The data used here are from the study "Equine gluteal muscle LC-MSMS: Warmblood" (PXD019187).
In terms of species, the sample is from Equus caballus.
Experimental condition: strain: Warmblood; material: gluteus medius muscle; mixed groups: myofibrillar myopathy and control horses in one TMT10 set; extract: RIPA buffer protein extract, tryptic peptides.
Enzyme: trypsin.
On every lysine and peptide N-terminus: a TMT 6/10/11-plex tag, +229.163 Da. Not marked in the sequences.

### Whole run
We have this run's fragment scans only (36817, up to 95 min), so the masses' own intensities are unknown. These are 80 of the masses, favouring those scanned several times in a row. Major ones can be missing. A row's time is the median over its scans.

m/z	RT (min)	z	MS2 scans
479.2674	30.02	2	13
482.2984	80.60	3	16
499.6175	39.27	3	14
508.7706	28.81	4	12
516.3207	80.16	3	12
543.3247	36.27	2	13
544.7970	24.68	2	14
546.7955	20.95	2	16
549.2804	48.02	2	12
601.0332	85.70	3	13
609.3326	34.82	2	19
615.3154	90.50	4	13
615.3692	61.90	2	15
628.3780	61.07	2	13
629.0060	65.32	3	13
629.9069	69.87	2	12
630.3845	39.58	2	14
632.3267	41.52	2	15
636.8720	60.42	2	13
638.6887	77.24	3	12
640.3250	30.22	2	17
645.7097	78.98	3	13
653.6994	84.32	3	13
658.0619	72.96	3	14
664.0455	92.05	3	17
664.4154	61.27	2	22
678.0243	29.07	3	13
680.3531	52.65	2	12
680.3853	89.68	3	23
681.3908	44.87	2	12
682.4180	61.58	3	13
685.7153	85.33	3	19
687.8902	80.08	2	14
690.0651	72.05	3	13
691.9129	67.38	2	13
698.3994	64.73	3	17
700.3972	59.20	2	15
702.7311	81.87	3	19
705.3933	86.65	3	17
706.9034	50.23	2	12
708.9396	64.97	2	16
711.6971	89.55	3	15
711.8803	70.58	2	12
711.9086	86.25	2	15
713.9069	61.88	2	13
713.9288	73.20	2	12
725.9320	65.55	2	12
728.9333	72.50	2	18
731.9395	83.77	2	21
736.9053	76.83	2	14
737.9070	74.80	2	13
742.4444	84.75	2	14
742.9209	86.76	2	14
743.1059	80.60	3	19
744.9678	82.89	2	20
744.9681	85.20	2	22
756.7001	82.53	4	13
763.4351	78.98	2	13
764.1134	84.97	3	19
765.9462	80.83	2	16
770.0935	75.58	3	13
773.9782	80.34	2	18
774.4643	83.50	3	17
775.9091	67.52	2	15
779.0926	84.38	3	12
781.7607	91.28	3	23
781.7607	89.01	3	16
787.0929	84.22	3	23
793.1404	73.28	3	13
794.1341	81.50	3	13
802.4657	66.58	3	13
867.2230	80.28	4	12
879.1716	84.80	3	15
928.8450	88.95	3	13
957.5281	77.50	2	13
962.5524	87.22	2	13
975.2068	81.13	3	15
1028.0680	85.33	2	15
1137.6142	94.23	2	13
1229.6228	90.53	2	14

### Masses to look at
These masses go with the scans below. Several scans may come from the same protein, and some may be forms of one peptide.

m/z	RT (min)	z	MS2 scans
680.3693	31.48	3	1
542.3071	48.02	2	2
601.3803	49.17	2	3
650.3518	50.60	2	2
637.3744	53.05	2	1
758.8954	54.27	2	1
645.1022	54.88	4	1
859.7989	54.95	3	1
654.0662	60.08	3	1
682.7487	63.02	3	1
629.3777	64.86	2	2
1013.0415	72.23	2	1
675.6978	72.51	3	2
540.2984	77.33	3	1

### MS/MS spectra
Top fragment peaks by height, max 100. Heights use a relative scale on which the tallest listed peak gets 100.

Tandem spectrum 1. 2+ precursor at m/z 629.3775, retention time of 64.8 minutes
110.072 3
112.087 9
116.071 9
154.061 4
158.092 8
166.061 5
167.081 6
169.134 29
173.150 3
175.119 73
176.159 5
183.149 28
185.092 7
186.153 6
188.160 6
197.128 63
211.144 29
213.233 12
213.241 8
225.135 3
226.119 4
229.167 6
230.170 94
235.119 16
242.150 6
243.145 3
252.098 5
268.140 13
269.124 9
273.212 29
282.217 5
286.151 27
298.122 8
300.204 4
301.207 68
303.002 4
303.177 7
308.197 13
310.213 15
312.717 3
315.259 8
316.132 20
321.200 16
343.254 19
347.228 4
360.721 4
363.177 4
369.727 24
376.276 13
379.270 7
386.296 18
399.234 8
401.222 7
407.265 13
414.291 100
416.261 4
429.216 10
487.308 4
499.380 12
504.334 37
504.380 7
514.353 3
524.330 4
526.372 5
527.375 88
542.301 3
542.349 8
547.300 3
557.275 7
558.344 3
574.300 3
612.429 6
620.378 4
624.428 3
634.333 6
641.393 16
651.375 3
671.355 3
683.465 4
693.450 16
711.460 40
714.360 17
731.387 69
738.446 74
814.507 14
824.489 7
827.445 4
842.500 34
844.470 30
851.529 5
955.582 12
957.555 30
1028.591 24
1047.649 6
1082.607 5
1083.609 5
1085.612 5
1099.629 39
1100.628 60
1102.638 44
Assignments: y1 +R (175.12); y2 +Q (303.18); y3 +I (416.26); y4 +M (547.30); y5 +S (634.33); y6 +P (731.39); y7 +L (844.47); y8 +L (957.56); b1 +A (301.21); b2 +L (414.29); b3 +L (527.38); b4 +P (624.43); b5 +S (711.46); b6 +M (842.50); b7 +I (955.58); y1-NH3 (158.09); y2-NH3 (286.15); y3-NH3 (399.23); y6-NH3 (714.36); y7-NH3 (827.45); b5-H2O (693.45); b6-H2O (824.49); a1 (273.21); a2 (386.30); a3 (499.38); a5 (683.47); a6 (814.51); prec-H2O^2 (620.38); internal PS-H2O (167.08); internal LP-CO (183.15); internal PS (185.09); internal LP (211.14); internal IQ (242.15); internal PSM-H2O (298.12); internal PSM (316.13); internal LPSM (429.22); internal PSMIQ (557.28); immonium R-NH3 (112.09); tag ion (230.17)
Putative IDs:
#1 ALLPSMIQR - confident

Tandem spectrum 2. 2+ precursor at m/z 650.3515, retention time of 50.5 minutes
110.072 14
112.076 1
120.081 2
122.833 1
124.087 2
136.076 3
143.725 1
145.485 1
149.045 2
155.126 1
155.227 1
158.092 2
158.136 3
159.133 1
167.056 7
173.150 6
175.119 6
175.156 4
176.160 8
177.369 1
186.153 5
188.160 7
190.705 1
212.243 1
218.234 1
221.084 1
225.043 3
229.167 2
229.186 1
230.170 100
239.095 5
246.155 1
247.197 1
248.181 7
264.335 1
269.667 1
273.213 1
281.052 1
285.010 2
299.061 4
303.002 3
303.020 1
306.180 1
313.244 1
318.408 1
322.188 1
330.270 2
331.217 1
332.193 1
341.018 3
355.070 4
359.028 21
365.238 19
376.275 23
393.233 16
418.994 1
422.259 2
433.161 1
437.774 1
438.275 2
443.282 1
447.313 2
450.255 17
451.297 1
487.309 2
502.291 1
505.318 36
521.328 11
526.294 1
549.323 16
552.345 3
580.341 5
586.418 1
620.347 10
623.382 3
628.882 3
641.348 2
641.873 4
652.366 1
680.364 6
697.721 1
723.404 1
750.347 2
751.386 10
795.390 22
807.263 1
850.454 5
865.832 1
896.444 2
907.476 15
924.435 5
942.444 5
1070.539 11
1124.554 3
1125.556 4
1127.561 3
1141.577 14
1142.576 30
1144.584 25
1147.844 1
Assignments: y1 +K (376.28); y2 +E (505.32); y3 +D (620.35); y4 +M (751.39); y5 +V (850.45); y6 +G (907.48); b1 +Y (393.23); b2 +G (450.26); b3 +V (549.32); b4 +M (680.36); b5 +D (795.39); b6 +E (924.44); y2-H2O (487.31); a1 (365.24); a2 (422.26); a3 (521.33); a4 (652.37); a6 (896.44); prec-H2O^2 (641.35); immonium Y (136.08); tag ion (230.17)
Putative IDs:
#1 YGVMDEK - confident

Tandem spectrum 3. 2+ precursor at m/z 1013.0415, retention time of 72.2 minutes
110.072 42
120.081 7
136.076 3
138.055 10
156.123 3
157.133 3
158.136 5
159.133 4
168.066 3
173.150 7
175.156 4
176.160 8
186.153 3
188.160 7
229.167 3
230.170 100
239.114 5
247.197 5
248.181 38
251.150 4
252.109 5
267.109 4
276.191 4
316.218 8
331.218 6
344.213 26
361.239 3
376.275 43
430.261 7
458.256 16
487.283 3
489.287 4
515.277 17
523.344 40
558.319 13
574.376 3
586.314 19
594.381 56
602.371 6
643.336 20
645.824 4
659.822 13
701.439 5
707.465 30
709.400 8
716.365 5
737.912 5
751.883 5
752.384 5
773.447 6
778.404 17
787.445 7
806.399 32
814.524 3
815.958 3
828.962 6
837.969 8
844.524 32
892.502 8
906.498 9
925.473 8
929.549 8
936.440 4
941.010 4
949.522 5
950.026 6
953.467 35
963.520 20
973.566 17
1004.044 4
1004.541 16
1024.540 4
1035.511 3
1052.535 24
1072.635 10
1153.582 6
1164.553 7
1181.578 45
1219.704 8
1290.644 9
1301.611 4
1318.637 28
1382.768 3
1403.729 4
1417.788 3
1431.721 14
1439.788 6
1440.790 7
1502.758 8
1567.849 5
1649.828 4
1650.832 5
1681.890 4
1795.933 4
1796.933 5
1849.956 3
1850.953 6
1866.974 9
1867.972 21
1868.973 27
Assignments: y1 +K (376.28); y7 (1024.54); y9 +M(ox)F (1318.64); y9^2 (659.82); y10 +L (1431.72); y10^2 (716.37); b8^2 (586.31); y8-H2O (1153.58); y9-NH3 (1301.61); y12-NH3 (1650.83); prec-H2O^2 (1004.04); immonium H (110.07); immonium F (120.08); tag ion (230.17)
Putative IDs:
#1 QHVLM(ox)FAVFDESK - fairly confident

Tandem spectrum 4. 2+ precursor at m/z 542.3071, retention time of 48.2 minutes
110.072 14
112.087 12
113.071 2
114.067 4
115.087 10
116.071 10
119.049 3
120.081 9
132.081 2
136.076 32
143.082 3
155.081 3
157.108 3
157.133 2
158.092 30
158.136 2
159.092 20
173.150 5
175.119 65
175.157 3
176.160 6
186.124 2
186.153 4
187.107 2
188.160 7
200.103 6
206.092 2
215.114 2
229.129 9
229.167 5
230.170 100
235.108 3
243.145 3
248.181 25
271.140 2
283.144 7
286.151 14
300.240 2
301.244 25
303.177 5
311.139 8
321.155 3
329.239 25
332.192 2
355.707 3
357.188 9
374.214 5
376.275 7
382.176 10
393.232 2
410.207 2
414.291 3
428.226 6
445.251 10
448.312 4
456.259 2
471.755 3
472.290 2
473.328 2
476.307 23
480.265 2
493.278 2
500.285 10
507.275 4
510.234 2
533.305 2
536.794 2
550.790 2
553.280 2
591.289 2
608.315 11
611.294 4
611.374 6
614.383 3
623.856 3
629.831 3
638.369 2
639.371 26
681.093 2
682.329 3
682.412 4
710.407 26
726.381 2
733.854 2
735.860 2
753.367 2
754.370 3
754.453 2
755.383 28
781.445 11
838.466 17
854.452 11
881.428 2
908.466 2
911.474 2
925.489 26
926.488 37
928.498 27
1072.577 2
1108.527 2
Assignments: y1 +R (175.12); y3 +GA (303.18); y4 +A (374.21); y5 +A (445.25); y6 +Y (608.32); y7 +F (755.38); b1 +V (329.24); b2 +F (476.31); b3 +Y (639.37); b4 +A (710.41); b5 +A (781.45); b6 +G (838.47); y1-H2O (157.11); y1-NH3 (158.09); y2-NH3 (229.13); y3-NH3 (286.15); y4-NH3 (357.19); y5-NH3 (428.23); y6-NH3 (591.29); a1 (301.24); a2 (448.31); a3 (611.37); a4 (682.41); prec-H2O^2 (533.31); internal AA-CO (115.09); internal AA (143.08); internal AAG (200.10); internal YA (235.11); internal AAGA (271.14); internal FY-CO (283.14); internal FY (311.14); internal FYA (382.18); immonium R-NH3 (112.09); immonium F (120.08); immonium Y (136.08); tag ion (230.17)
Putative IDs:
#1 VFYAAGAR - confident

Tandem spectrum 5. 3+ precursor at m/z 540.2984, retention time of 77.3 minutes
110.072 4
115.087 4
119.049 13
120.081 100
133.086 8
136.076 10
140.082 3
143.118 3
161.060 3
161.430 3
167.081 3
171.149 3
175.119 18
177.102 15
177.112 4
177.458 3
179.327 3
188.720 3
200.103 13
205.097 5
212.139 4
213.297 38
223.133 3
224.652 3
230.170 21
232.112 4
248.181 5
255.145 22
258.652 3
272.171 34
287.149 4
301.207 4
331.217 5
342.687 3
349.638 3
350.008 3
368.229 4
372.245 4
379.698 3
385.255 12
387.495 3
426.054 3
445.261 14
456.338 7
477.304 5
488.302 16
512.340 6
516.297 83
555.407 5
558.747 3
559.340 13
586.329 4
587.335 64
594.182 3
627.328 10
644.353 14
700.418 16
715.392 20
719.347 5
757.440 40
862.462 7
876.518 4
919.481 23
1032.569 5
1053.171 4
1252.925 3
Assignments: y1 +R (175.12); y2 +P (272.17); y3 +L (385.26); y4^2 +M (258.65); y5 +Q (644.35); y6 +A (715.39); y7 +F (862.46); y8 +G (919.48); y9 +L (1032.57); b1 +T (331.22); b2 +N (445.26); b3 +A (516.30); b4 +A (587.34); b5 +L (700.42); b6 +G (757.44); y2-NH3 (255.15); y3-NH3 (368.23); y5-NH3 (627.33); a3 (488.30); a4 (559.34); internal GF-CO (177.10); internal AQ (200.10); internal GF (205.10); immonium F (120.08); tag ion (230.17)
Putative IDs:
#1 TNAALGFAQMLPR - confident

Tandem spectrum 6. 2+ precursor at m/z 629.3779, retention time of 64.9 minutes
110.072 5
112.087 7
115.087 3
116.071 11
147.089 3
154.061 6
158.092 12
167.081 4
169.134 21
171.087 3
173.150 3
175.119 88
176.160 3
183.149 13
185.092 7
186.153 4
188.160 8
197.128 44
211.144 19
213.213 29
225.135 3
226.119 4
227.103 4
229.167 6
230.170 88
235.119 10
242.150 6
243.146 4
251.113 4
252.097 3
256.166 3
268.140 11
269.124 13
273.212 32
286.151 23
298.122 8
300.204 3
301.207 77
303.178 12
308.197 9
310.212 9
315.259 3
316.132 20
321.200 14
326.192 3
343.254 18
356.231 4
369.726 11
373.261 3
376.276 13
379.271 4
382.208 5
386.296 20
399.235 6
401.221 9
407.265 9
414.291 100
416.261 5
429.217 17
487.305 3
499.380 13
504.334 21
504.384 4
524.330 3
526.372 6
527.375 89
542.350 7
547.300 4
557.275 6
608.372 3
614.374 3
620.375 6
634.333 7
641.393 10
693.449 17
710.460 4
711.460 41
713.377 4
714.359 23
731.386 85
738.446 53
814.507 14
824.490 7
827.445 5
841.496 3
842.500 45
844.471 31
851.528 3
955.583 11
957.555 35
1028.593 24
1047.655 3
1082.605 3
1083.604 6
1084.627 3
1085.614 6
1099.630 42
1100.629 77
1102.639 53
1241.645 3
The same precursor as scan 1 and at about the same time. Recurring here: that scan's y1, y2, y3, y4, y5, y6, y7 and y8.
Assignments: y1 +R (175.12); y2 +Q (303.18); y3 +I (416.26); y4 +M (547.30); y5 +S (634.33); y6 +P (731.39); y7 +L (844.47); y8 +L (957.56); b1 +A (301.21); b2 +L (414.29); b3 +L (527.38); b5 +PS (711.46); b6 +M (842.50); b7 +I (955.58); y1-NH3 (158.09); y2-NH3 (286.15); y3-NH3 (399.24); y6-H2O (713.38); y6-NH3 (714.36); y7-NH3 (827.45); b5-H2O (693.45); b6-H2O (824.49); a1 (273.21); a2 (386.30); a3 (499.38); a6 (814.51); prec-H2O^2 (620.38); internal PS-H2O (167.08); internal LP-CO (183.15); internal PS (185.09); internal LP (211.14); internal IQ (242.15); internal PSM-H2O (298.12); internal PSM (316.13); internal LPSM (429.22); internal PSMIQ (557.28); immonium R-NH3 (112.09); tag ion (230.17)
Putative IDs:
#1 ALLPSMIQR - confident

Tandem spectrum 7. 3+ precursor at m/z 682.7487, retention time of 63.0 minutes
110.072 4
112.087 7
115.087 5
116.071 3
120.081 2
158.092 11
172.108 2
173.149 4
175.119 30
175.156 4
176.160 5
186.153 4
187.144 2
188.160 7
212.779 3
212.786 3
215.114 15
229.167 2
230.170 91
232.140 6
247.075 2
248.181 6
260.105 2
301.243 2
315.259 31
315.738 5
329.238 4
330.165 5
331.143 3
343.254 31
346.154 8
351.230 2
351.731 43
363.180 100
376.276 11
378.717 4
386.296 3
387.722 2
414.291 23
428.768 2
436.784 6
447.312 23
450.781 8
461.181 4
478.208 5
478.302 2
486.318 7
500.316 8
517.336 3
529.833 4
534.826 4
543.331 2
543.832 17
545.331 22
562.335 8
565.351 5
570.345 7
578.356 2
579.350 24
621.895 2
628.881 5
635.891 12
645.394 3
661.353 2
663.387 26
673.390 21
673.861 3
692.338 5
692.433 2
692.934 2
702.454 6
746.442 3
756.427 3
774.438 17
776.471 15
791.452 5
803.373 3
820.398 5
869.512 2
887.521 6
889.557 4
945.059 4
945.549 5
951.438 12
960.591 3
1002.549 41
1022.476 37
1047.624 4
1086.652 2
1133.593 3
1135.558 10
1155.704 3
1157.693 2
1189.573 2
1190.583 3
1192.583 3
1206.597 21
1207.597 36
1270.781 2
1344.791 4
Assignments: y1 +K (376.28); y2 +A (447.31); y3 +D (562.34); y4 +T (663.39); y5 +I (776.47); y6 +L (889.56); y7 +A (960.59); y8 +S (1047.62); y11 +PTV (1344.79); b2 +KD (702.45); b2^2 (351.73); b4^2 +PT (450.78); b5^2 +V (500.32); b6 +S (1086.65); b6^2 (543.83); b7 +A (1157.69); b7^2 (579.35); b8 +L (1270.78); b8^2 (635.89); b9^2 +I (692.43); b6-H2O^2 (534.83); b7-H2O^2 (570.35); internal ITD (330.17); tag ion (230.17); b9^2 M+1 (692.93)
Putative IDs:
#1 KDPTVSALITDAK - confident
Likely also present: IAMQTLDMGR (2+, m/z 682.86): y1 (175.12); y2 (232.14); y3 (363.18); b2 (414.29); y4 (478.21); b3 (545.33); b4 (673.39); y6 (692.34); b5 (774.44); y7 (820.40); b6 (887.52); y8 (951.44); b7 (1002.55); y9 (1022.48); b8 (1133.59)

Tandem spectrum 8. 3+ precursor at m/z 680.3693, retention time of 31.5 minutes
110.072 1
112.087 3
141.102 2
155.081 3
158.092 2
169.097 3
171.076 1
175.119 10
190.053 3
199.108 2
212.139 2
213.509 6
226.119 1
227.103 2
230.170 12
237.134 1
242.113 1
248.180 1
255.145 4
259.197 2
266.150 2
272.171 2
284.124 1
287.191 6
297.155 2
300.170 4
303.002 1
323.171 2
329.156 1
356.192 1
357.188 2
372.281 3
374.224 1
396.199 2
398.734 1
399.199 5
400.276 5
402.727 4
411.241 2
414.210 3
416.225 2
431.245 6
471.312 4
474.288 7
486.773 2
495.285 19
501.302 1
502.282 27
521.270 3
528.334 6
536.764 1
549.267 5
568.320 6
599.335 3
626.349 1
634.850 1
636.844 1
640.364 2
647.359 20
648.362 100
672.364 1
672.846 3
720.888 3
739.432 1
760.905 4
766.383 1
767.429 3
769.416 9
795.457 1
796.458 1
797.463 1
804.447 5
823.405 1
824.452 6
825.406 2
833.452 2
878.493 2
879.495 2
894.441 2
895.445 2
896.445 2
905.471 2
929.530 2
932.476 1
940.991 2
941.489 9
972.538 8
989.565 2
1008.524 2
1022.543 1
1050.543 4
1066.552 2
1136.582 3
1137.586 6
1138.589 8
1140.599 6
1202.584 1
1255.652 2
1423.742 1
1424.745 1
Assignments: y1 +R (175.12); y2 +P (272.17); y5 +PAQ (568.32); y7^2 +PR (411.24); y9 +PA (989.57); y9^2 (495.29); y12^2 +GPE (636.84); y13^2 +A (672.36); y14^2 +P (720.89); y15^2 +P (769.42); y17^2 +GA (833.45); b1 +G (287.19); b2 +S (374.22); b3 +G (431.25); b4 +A (502.28); b5 +P (599.34); b7 +PA (767.43); b8 +G (824.45); b10 +PE (1050.54); y1-NH3 (158.09); y2-NH3 (255.15); y7-NH3 (804.45); y7-NH3^2 (402.73); y9-NH3 (972.54); y9-NH3^2 (486.77); y12-NH3 (1255.65); y14-NH3 (1423.74); y15-NH3^2 (760.91); a1 (259.20); a4 (474.29); a7 (739.43); a8 (796.46); a10 (1022.54); internal GAP (226.12); internal APP (266.15); internal GPE (284.12); internal PAQ (297.16); internal GAPP (323.17); internal PPAGPE (549.27); internal PRPAQP (647.36); immonium R-NH3 (112.09); tag ion (230.17); a8 M+1 (797.46); y14-NH3 M+1 (1424.75)
Putative IDs:
#1 GSGAPPAGPEPAPRPAQPR - confident

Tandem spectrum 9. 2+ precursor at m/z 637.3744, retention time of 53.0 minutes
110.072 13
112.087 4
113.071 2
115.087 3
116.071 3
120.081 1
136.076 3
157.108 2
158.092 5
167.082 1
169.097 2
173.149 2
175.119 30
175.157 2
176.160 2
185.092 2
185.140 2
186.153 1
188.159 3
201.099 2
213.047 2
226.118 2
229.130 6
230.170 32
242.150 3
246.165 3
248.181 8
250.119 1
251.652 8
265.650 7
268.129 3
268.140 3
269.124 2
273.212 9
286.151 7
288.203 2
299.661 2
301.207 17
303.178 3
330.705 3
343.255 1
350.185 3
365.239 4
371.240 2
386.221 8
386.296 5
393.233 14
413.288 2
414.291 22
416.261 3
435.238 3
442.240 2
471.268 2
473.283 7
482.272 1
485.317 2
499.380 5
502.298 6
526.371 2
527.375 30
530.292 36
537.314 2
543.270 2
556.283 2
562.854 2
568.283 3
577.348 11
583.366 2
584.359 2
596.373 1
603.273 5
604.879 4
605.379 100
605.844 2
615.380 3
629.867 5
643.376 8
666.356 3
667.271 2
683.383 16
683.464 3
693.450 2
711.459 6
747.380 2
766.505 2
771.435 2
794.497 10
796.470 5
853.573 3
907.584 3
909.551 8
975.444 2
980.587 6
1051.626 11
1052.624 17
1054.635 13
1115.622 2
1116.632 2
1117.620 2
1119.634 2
Compared with scan 6, this peptide measures about 15.99 Da heavier. Recurring here: scan 6's b1, b2, b3, b5, y1, y2 and y3. Moved by the same mass: scan 6's y6 to 747.38.
Assignments: y1 +R (175.12); y2 +Q (303.18); y3 +I (416.26); y6 +PSM(ox) (747.38); b1 +A (301.21); b2 +L (414.29); b3 +L (527.38); b5 +PS (711.46); y1-H2O (157.11); y1-NH3 (158.09); y2-NH3 (286.15); y6-CH4SO (683.38); y7-CH4SO (796.47); y8-CH4SO (909.55); b5-H2O (693.45); b6-CH4SO (794.50); b7-CH4SO (907.58); a1 (273.21); a2 (386.30); a3 (499.38); a5 (683.46); prec-CH4SO^2 (605.38); immonium R-NH3 (112.09); tag ion (230.17)
Putative IDs:
#1 ALLPSM(ox)IQR - confident

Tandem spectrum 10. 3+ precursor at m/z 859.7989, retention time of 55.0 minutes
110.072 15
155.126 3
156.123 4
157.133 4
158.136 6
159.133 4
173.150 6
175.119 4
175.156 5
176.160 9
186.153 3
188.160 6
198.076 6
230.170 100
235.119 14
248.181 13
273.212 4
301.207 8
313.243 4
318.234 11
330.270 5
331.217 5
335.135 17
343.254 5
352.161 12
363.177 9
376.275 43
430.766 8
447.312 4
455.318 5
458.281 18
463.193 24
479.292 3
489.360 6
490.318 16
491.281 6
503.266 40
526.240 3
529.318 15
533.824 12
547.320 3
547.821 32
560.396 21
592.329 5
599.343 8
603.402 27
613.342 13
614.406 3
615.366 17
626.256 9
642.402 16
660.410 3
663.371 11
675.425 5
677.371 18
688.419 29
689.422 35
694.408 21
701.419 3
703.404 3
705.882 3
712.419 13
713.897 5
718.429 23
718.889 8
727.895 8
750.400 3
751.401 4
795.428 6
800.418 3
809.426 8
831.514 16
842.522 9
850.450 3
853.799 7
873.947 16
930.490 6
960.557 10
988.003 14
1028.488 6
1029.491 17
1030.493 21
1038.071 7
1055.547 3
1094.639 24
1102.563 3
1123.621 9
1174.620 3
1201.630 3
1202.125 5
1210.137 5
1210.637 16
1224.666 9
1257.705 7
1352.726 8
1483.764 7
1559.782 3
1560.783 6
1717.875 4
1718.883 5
Assignments: y1 +K (376.28); y2 +N (490.32); y3 +L (603.40); y4 +D (718.43); y5 +I (831.51); y6 +E (960.56); y7 +Y (1123.62); y8 +T (1224.67); y9 +Q (1352.73); y10 +M (1483.76); y12 +PH (1717.88); y13^2 +K (1038.07); b1 +T (331.22); b3 +GD (503.27); b4^2 +K (430.77); b5^2 +P (479.29); b6 +H (1094.64); b6^2 (547.82); b7^2 +M (613.34); b8^2 +Q (677.37); b9^2 +T (727.90); b10^2 +Y (809.43); b11^2 +E (873.95); b12^2 +I (930.49); b13^2 +D (988.00); b9-H2O^2 (718.89); b10-H2O^2 (800.42); prec-H2O^3 (853.80); immonium H (110.07); tag ion (230.17); y12 M+1 (1718.88)
Putative IDs:
#1 TGDKPHMQTYEIDLNK - confident

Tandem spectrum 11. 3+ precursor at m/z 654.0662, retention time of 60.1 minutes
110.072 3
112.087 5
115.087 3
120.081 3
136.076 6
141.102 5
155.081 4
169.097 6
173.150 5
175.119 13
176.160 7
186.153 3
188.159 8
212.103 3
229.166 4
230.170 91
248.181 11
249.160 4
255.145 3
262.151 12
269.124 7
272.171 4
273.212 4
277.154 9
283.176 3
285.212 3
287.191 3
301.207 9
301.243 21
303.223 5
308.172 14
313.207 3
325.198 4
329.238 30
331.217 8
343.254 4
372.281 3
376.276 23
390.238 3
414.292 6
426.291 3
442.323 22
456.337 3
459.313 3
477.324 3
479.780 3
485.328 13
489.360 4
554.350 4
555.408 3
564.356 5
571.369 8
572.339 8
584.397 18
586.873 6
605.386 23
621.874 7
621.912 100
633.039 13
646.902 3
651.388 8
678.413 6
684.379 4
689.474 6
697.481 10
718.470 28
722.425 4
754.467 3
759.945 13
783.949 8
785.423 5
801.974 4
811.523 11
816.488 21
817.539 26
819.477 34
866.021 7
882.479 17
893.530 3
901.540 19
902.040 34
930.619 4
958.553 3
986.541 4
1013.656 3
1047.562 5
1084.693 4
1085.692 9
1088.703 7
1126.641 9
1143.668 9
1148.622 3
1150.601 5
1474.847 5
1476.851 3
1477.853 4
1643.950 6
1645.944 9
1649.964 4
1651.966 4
Assignments: y1 +K (376.28); y2 +T (477.32); y3 +S (564.36); y4 +S (651.39); y5 +A (722.43); y6 +P (819.48); y9 +PAR (1143.67); y9^2 (572.34); y10^2 +V (621.87); y11^2 +L (678.41); y12^2 +Y (759.95); y13^2 +L (816.49); b1 +V (329.24); b2 +L (442.32); b3 +Y (605.39); b4 +L (718.47); b5 +V (817.54); b8^2 +PAR (571.37); y2-H2O (459.31); y7-NH3 (958.55); y7-NH3^2 (479.78); y9-NH3 (1126.64); b10-NH3^2 (646.90); a1 (301.24); internal PAR (325.20); internal LYL (390.24); immonium R-NH3 (112.09); immonium Y (136.08); tag ion (230.17)
Putative IDs:
#1 VLYLVPARPASSTK - confident

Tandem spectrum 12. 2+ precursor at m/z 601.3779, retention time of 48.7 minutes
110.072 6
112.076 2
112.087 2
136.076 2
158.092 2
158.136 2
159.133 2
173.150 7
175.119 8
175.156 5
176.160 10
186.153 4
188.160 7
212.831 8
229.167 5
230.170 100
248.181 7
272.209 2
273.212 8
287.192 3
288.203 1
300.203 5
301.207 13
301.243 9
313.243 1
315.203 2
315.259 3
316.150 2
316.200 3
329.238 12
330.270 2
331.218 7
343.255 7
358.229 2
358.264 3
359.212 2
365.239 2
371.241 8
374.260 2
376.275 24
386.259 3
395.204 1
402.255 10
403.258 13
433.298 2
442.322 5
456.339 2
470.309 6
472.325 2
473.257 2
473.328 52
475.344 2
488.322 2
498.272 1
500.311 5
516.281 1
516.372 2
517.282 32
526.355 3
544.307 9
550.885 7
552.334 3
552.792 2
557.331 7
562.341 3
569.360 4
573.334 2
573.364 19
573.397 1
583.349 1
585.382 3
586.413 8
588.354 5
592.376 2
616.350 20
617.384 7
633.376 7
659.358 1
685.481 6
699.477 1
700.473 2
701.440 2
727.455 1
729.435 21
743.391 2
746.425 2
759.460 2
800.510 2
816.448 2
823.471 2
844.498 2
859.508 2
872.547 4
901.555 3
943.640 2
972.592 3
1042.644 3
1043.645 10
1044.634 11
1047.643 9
Assignments: y1 +K (376.28); y2 +P (473.33); y3 +L (586.41); y4 +V (685.48); y5 +D (800.51); y6 +T (901.56); b1 +A (301.21); b2 +T (402.26); b3 +D (517.28); b4 +V (616.35); b5 +L (729.44); y1-H2O (358.26); a1 (273.21); a2 (374.26); a4 (588.35); a5 (701.44); prec-H2O^2 (592.38); internal TDV (316.15); tag ion (230.17)
Putative IDs:
#1 ATDVLPK - confident

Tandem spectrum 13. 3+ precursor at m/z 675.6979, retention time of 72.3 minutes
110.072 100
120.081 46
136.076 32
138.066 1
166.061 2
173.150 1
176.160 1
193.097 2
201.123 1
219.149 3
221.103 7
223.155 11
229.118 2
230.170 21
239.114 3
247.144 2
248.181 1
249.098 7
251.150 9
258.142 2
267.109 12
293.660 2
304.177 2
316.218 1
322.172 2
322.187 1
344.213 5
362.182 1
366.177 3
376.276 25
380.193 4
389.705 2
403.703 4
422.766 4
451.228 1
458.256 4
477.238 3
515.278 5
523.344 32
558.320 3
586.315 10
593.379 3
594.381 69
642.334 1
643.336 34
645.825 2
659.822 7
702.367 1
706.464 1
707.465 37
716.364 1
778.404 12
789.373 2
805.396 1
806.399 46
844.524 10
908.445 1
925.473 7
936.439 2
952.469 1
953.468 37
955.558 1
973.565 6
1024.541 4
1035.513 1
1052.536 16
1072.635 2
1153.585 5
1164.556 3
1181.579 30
The same neutral mass as scan 3, in a different charge state and at about the same time. Recurring here: scan 3's b8^2, y1, y7, y9^2 and y10^2.
Assignments: y1 +K (376.28); y6 (953.47); y6^2 (477.24); y7 +A (1024.54); y9^2 +M(ox)F (659.82); y10^2 +L (716.36); b8^2 (586.32); y2-H2O^2 (223.16); y8-H2O (1153.59); immonium H (110.07); immonium F (120.08); tag ion (230.17)
Putative IDs:
#1 QHVLM(ox)FAVFDESK - leaning

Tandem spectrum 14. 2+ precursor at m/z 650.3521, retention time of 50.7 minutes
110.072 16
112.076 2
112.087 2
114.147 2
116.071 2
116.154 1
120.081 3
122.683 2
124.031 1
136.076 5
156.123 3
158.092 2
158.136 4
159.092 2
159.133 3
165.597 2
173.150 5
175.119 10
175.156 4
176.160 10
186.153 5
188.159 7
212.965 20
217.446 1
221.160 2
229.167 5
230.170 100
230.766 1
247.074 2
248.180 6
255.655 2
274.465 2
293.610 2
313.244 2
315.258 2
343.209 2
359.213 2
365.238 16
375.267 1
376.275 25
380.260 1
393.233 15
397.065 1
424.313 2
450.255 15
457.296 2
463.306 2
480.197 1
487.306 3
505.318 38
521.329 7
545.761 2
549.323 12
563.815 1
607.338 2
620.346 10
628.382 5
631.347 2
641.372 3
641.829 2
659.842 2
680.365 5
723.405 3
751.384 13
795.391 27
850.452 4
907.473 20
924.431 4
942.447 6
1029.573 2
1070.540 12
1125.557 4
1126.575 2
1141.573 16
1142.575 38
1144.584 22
The same precursor as scan 2 and at about the same time. The peaks in common include that scan's b5, b6, y1, y2, y3, y4, y5 and y6.
Assignments: y1 +K (376.28); y2 +E (505.32); y3 +D (620.35); y4 +M (751.38); y5 +V (850.45); y6 +G (907.47); b1 +Y (393.23); b2 +G (450.26); b3 +V (549.32); b4 +M (680.37); b5 +D (795.39); b6 +E (924.43); y2-H2O (487.31); a1 (365.24); a3 (521.33); immonium Y (136.08); tag ion (230.17)
Putative IDs:
#1 YGVMDEK - confident

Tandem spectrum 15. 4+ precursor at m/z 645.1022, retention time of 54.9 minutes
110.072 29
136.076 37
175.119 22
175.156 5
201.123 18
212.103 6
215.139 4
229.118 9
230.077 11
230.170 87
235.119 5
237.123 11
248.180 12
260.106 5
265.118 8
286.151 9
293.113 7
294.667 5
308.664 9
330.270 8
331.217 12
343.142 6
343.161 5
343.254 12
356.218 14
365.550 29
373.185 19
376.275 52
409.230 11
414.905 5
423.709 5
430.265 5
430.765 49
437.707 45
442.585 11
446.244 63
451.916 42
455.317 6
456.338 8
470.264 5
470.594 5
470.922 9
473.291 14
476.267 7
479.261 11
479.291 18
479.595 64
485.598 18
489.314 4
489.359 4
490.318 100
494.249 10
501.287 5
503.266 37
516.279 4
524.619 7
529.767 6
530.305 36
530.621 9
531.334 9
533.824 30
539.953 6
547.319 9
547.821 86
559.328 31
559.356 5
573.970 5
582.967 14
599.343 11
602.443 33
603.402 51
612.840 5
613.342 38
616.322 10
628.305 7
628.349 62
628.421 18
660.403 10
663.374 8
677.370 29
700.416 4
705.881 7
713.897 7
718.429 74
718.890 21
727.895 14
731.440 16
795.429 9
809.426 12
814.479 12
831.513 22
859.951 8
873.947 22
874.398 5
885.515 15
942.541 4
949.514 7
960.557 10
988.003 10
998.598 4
The same neutral mass as scan 10, at another charge and at about the same time. The peaks in common include scan 10's b11^2, b13^2, y1, y2, y3, y4, y5 and y6.
Assignments: y1 +K (376.28); y2 +N (490.32); y3 +L (603.40); y4 +D (718.43); y5 +I (831.51); y6 +E (960.56); y8^2 +TY (612.84); b1 +T (331.22); b3 +GD (503.27); b4^2 +K (430.77); b5^2 +P (479.29); b6^2 +H (547.82); b6^3 (365.55); b7^2 +M (613.34); b7^3 (409.23); b8^2 +Q (677.37); b8^3 (451.92); b9^2 +T (727.90); b9^3 (485.60); b10^2 +Y (809.43); b10^3 (539.95); b11^2 +E (873.95); b11^3 (582.97); b13^2 +ID (988.00); y2-NH3 (473.29); y4-H2O (700.42); y6-H2O (942.54); b9-H2O^2 (718.89); internal ID-CO (201.12); internal ID (229.12); internal PH (235.12); internal TY-CO (237.12); internal MQ (260.11); internal TY (265.12); internal YE (293.11); internal DLN (343.16); internal KP (455.32); immonium H (110.07); immonium Y (136.08); tag ion (230.17)
Putative IDs:
#1 TGDKPHMQTYEIDLNK - confident

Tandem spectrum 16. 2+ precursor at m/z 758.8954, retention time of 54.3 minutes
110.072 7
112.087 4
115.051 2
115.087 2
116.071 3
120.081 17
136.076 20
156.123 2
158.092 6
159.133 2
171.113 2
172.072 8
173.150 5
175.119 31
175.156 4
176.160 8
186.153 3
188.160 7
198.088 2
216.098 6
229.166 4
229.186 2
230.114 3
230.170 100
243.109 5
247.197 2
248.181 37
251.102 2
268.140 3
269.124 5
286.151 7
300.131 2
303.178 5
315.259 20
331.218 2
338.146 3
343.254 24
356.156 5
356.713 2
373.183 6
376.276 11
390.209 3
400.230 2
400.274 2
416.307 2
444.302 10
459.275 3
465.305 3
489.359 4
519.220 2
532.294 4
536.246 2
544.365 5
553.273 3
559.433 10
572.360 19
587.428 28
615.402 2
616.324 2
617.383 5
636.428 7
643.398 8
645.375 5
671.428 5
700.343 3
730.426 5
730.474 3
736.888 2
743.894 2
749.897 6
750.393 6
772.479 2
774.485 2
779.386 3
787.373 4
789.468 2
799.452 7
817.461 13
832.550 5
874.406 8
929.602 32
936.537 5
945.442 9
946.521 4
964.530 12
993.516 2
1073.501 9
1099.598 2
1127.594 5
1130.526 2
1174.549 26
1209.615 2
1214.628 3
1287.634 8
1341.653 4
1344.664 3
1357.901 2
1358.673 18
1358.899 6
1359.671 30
Assignments: y1 +R (175.12); y2 +Q (303.18); y3 +S (390.21); y4 +Y (553.27); y5 +F (700.34); y6 +S (787.37); y7 +S (874.41); y8 +A (945.44); y9 +Q (1073.50); y10 +T (1174.55); b1 +L (343.25); b2 +T (444.30); b3 +Q (572.36); b4 +A (643.40); b5 +S (730.43); b6 +S (817.46); b7 +F (964.53); b8 +Y (1127.59); b9 +S (1214.63); y1-NH3 (158.09); y2-NH3 (286.15); y3-NH3 (373.18); y4-NH3 (536.25); b6-H2O (799.45); b7-H2O (946.52); a1 (315.26); a2 (416.31); a3 (544.37); a4 (615.40); a6 (789.47); a7 (936.54); a8 (1099.60); prec-H2O^2 (749.90); prec-NH3^2 (750.39); immonium R-NH3 (112.09); immonium F (120.08); immonium Y (136.08); tag ion (230.17)
Putative IDs:
#1 LTQASSFYSQR - confident

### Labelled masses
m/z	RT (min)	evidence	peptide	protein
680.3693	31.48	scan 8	GSGAPPAGPEPAPRPAQPR	PLIN1
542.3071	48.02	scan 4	VFYAAGAR	DHRS7B
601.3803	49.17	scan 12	ATDVLPK	TRAP1
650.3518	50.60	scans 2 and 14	YGVMDEK	DHRS7B
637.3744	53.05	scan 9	ALLPSM(ox)IQR	DHRS7B
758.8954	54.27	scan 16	LTQASSFYSQR	SPG7
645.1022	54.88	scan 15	TGDKPHMQTYEIDLNK	SDHB
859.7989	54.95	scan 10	TGDKPHMQTYEIDLNK	SDHB
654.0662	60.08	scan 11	VLYLVPARPASSTK	PLIN1
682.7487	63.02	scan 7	KDPTVSALITDAK	GSTO1
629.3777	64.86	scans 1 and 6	ALLPSMIQR	DHRS7B
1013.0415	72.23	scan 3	QHVLM(ox)FAVFDESK	Coagulation factor V (F7DZ01)
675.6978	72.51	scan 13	QHVLM(ox)FAVFDESK (uncertain)	Coagulation factor V (F7DZ01), if the peptide is right
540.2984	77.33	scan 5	TNAALGFAQMLPR	SPG7

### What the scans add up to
- Scans 1, 2, 4, 6, 9 and 14: 3 peptides of Dehydrogenase/reductase SDR family member 7B (DHRS7B, A0A9L0SWW1). These scans cover residues 174-181, 279-287 and 359-365 of its 428 residues.
- Scans 5 and 16: 2 peptides of SPG7 matrix AAA peptidase subunit, paraplegin (SPG7, A0A5F5PJ14). These scans cover residues 496-506 and 561-573 of its 754 residues.
- Scans 8 and 11: 2 peptides of Perilipin (PLIN1, F6ZV00). These scans cover residues 364-377 and 435-453 of its 522 residues.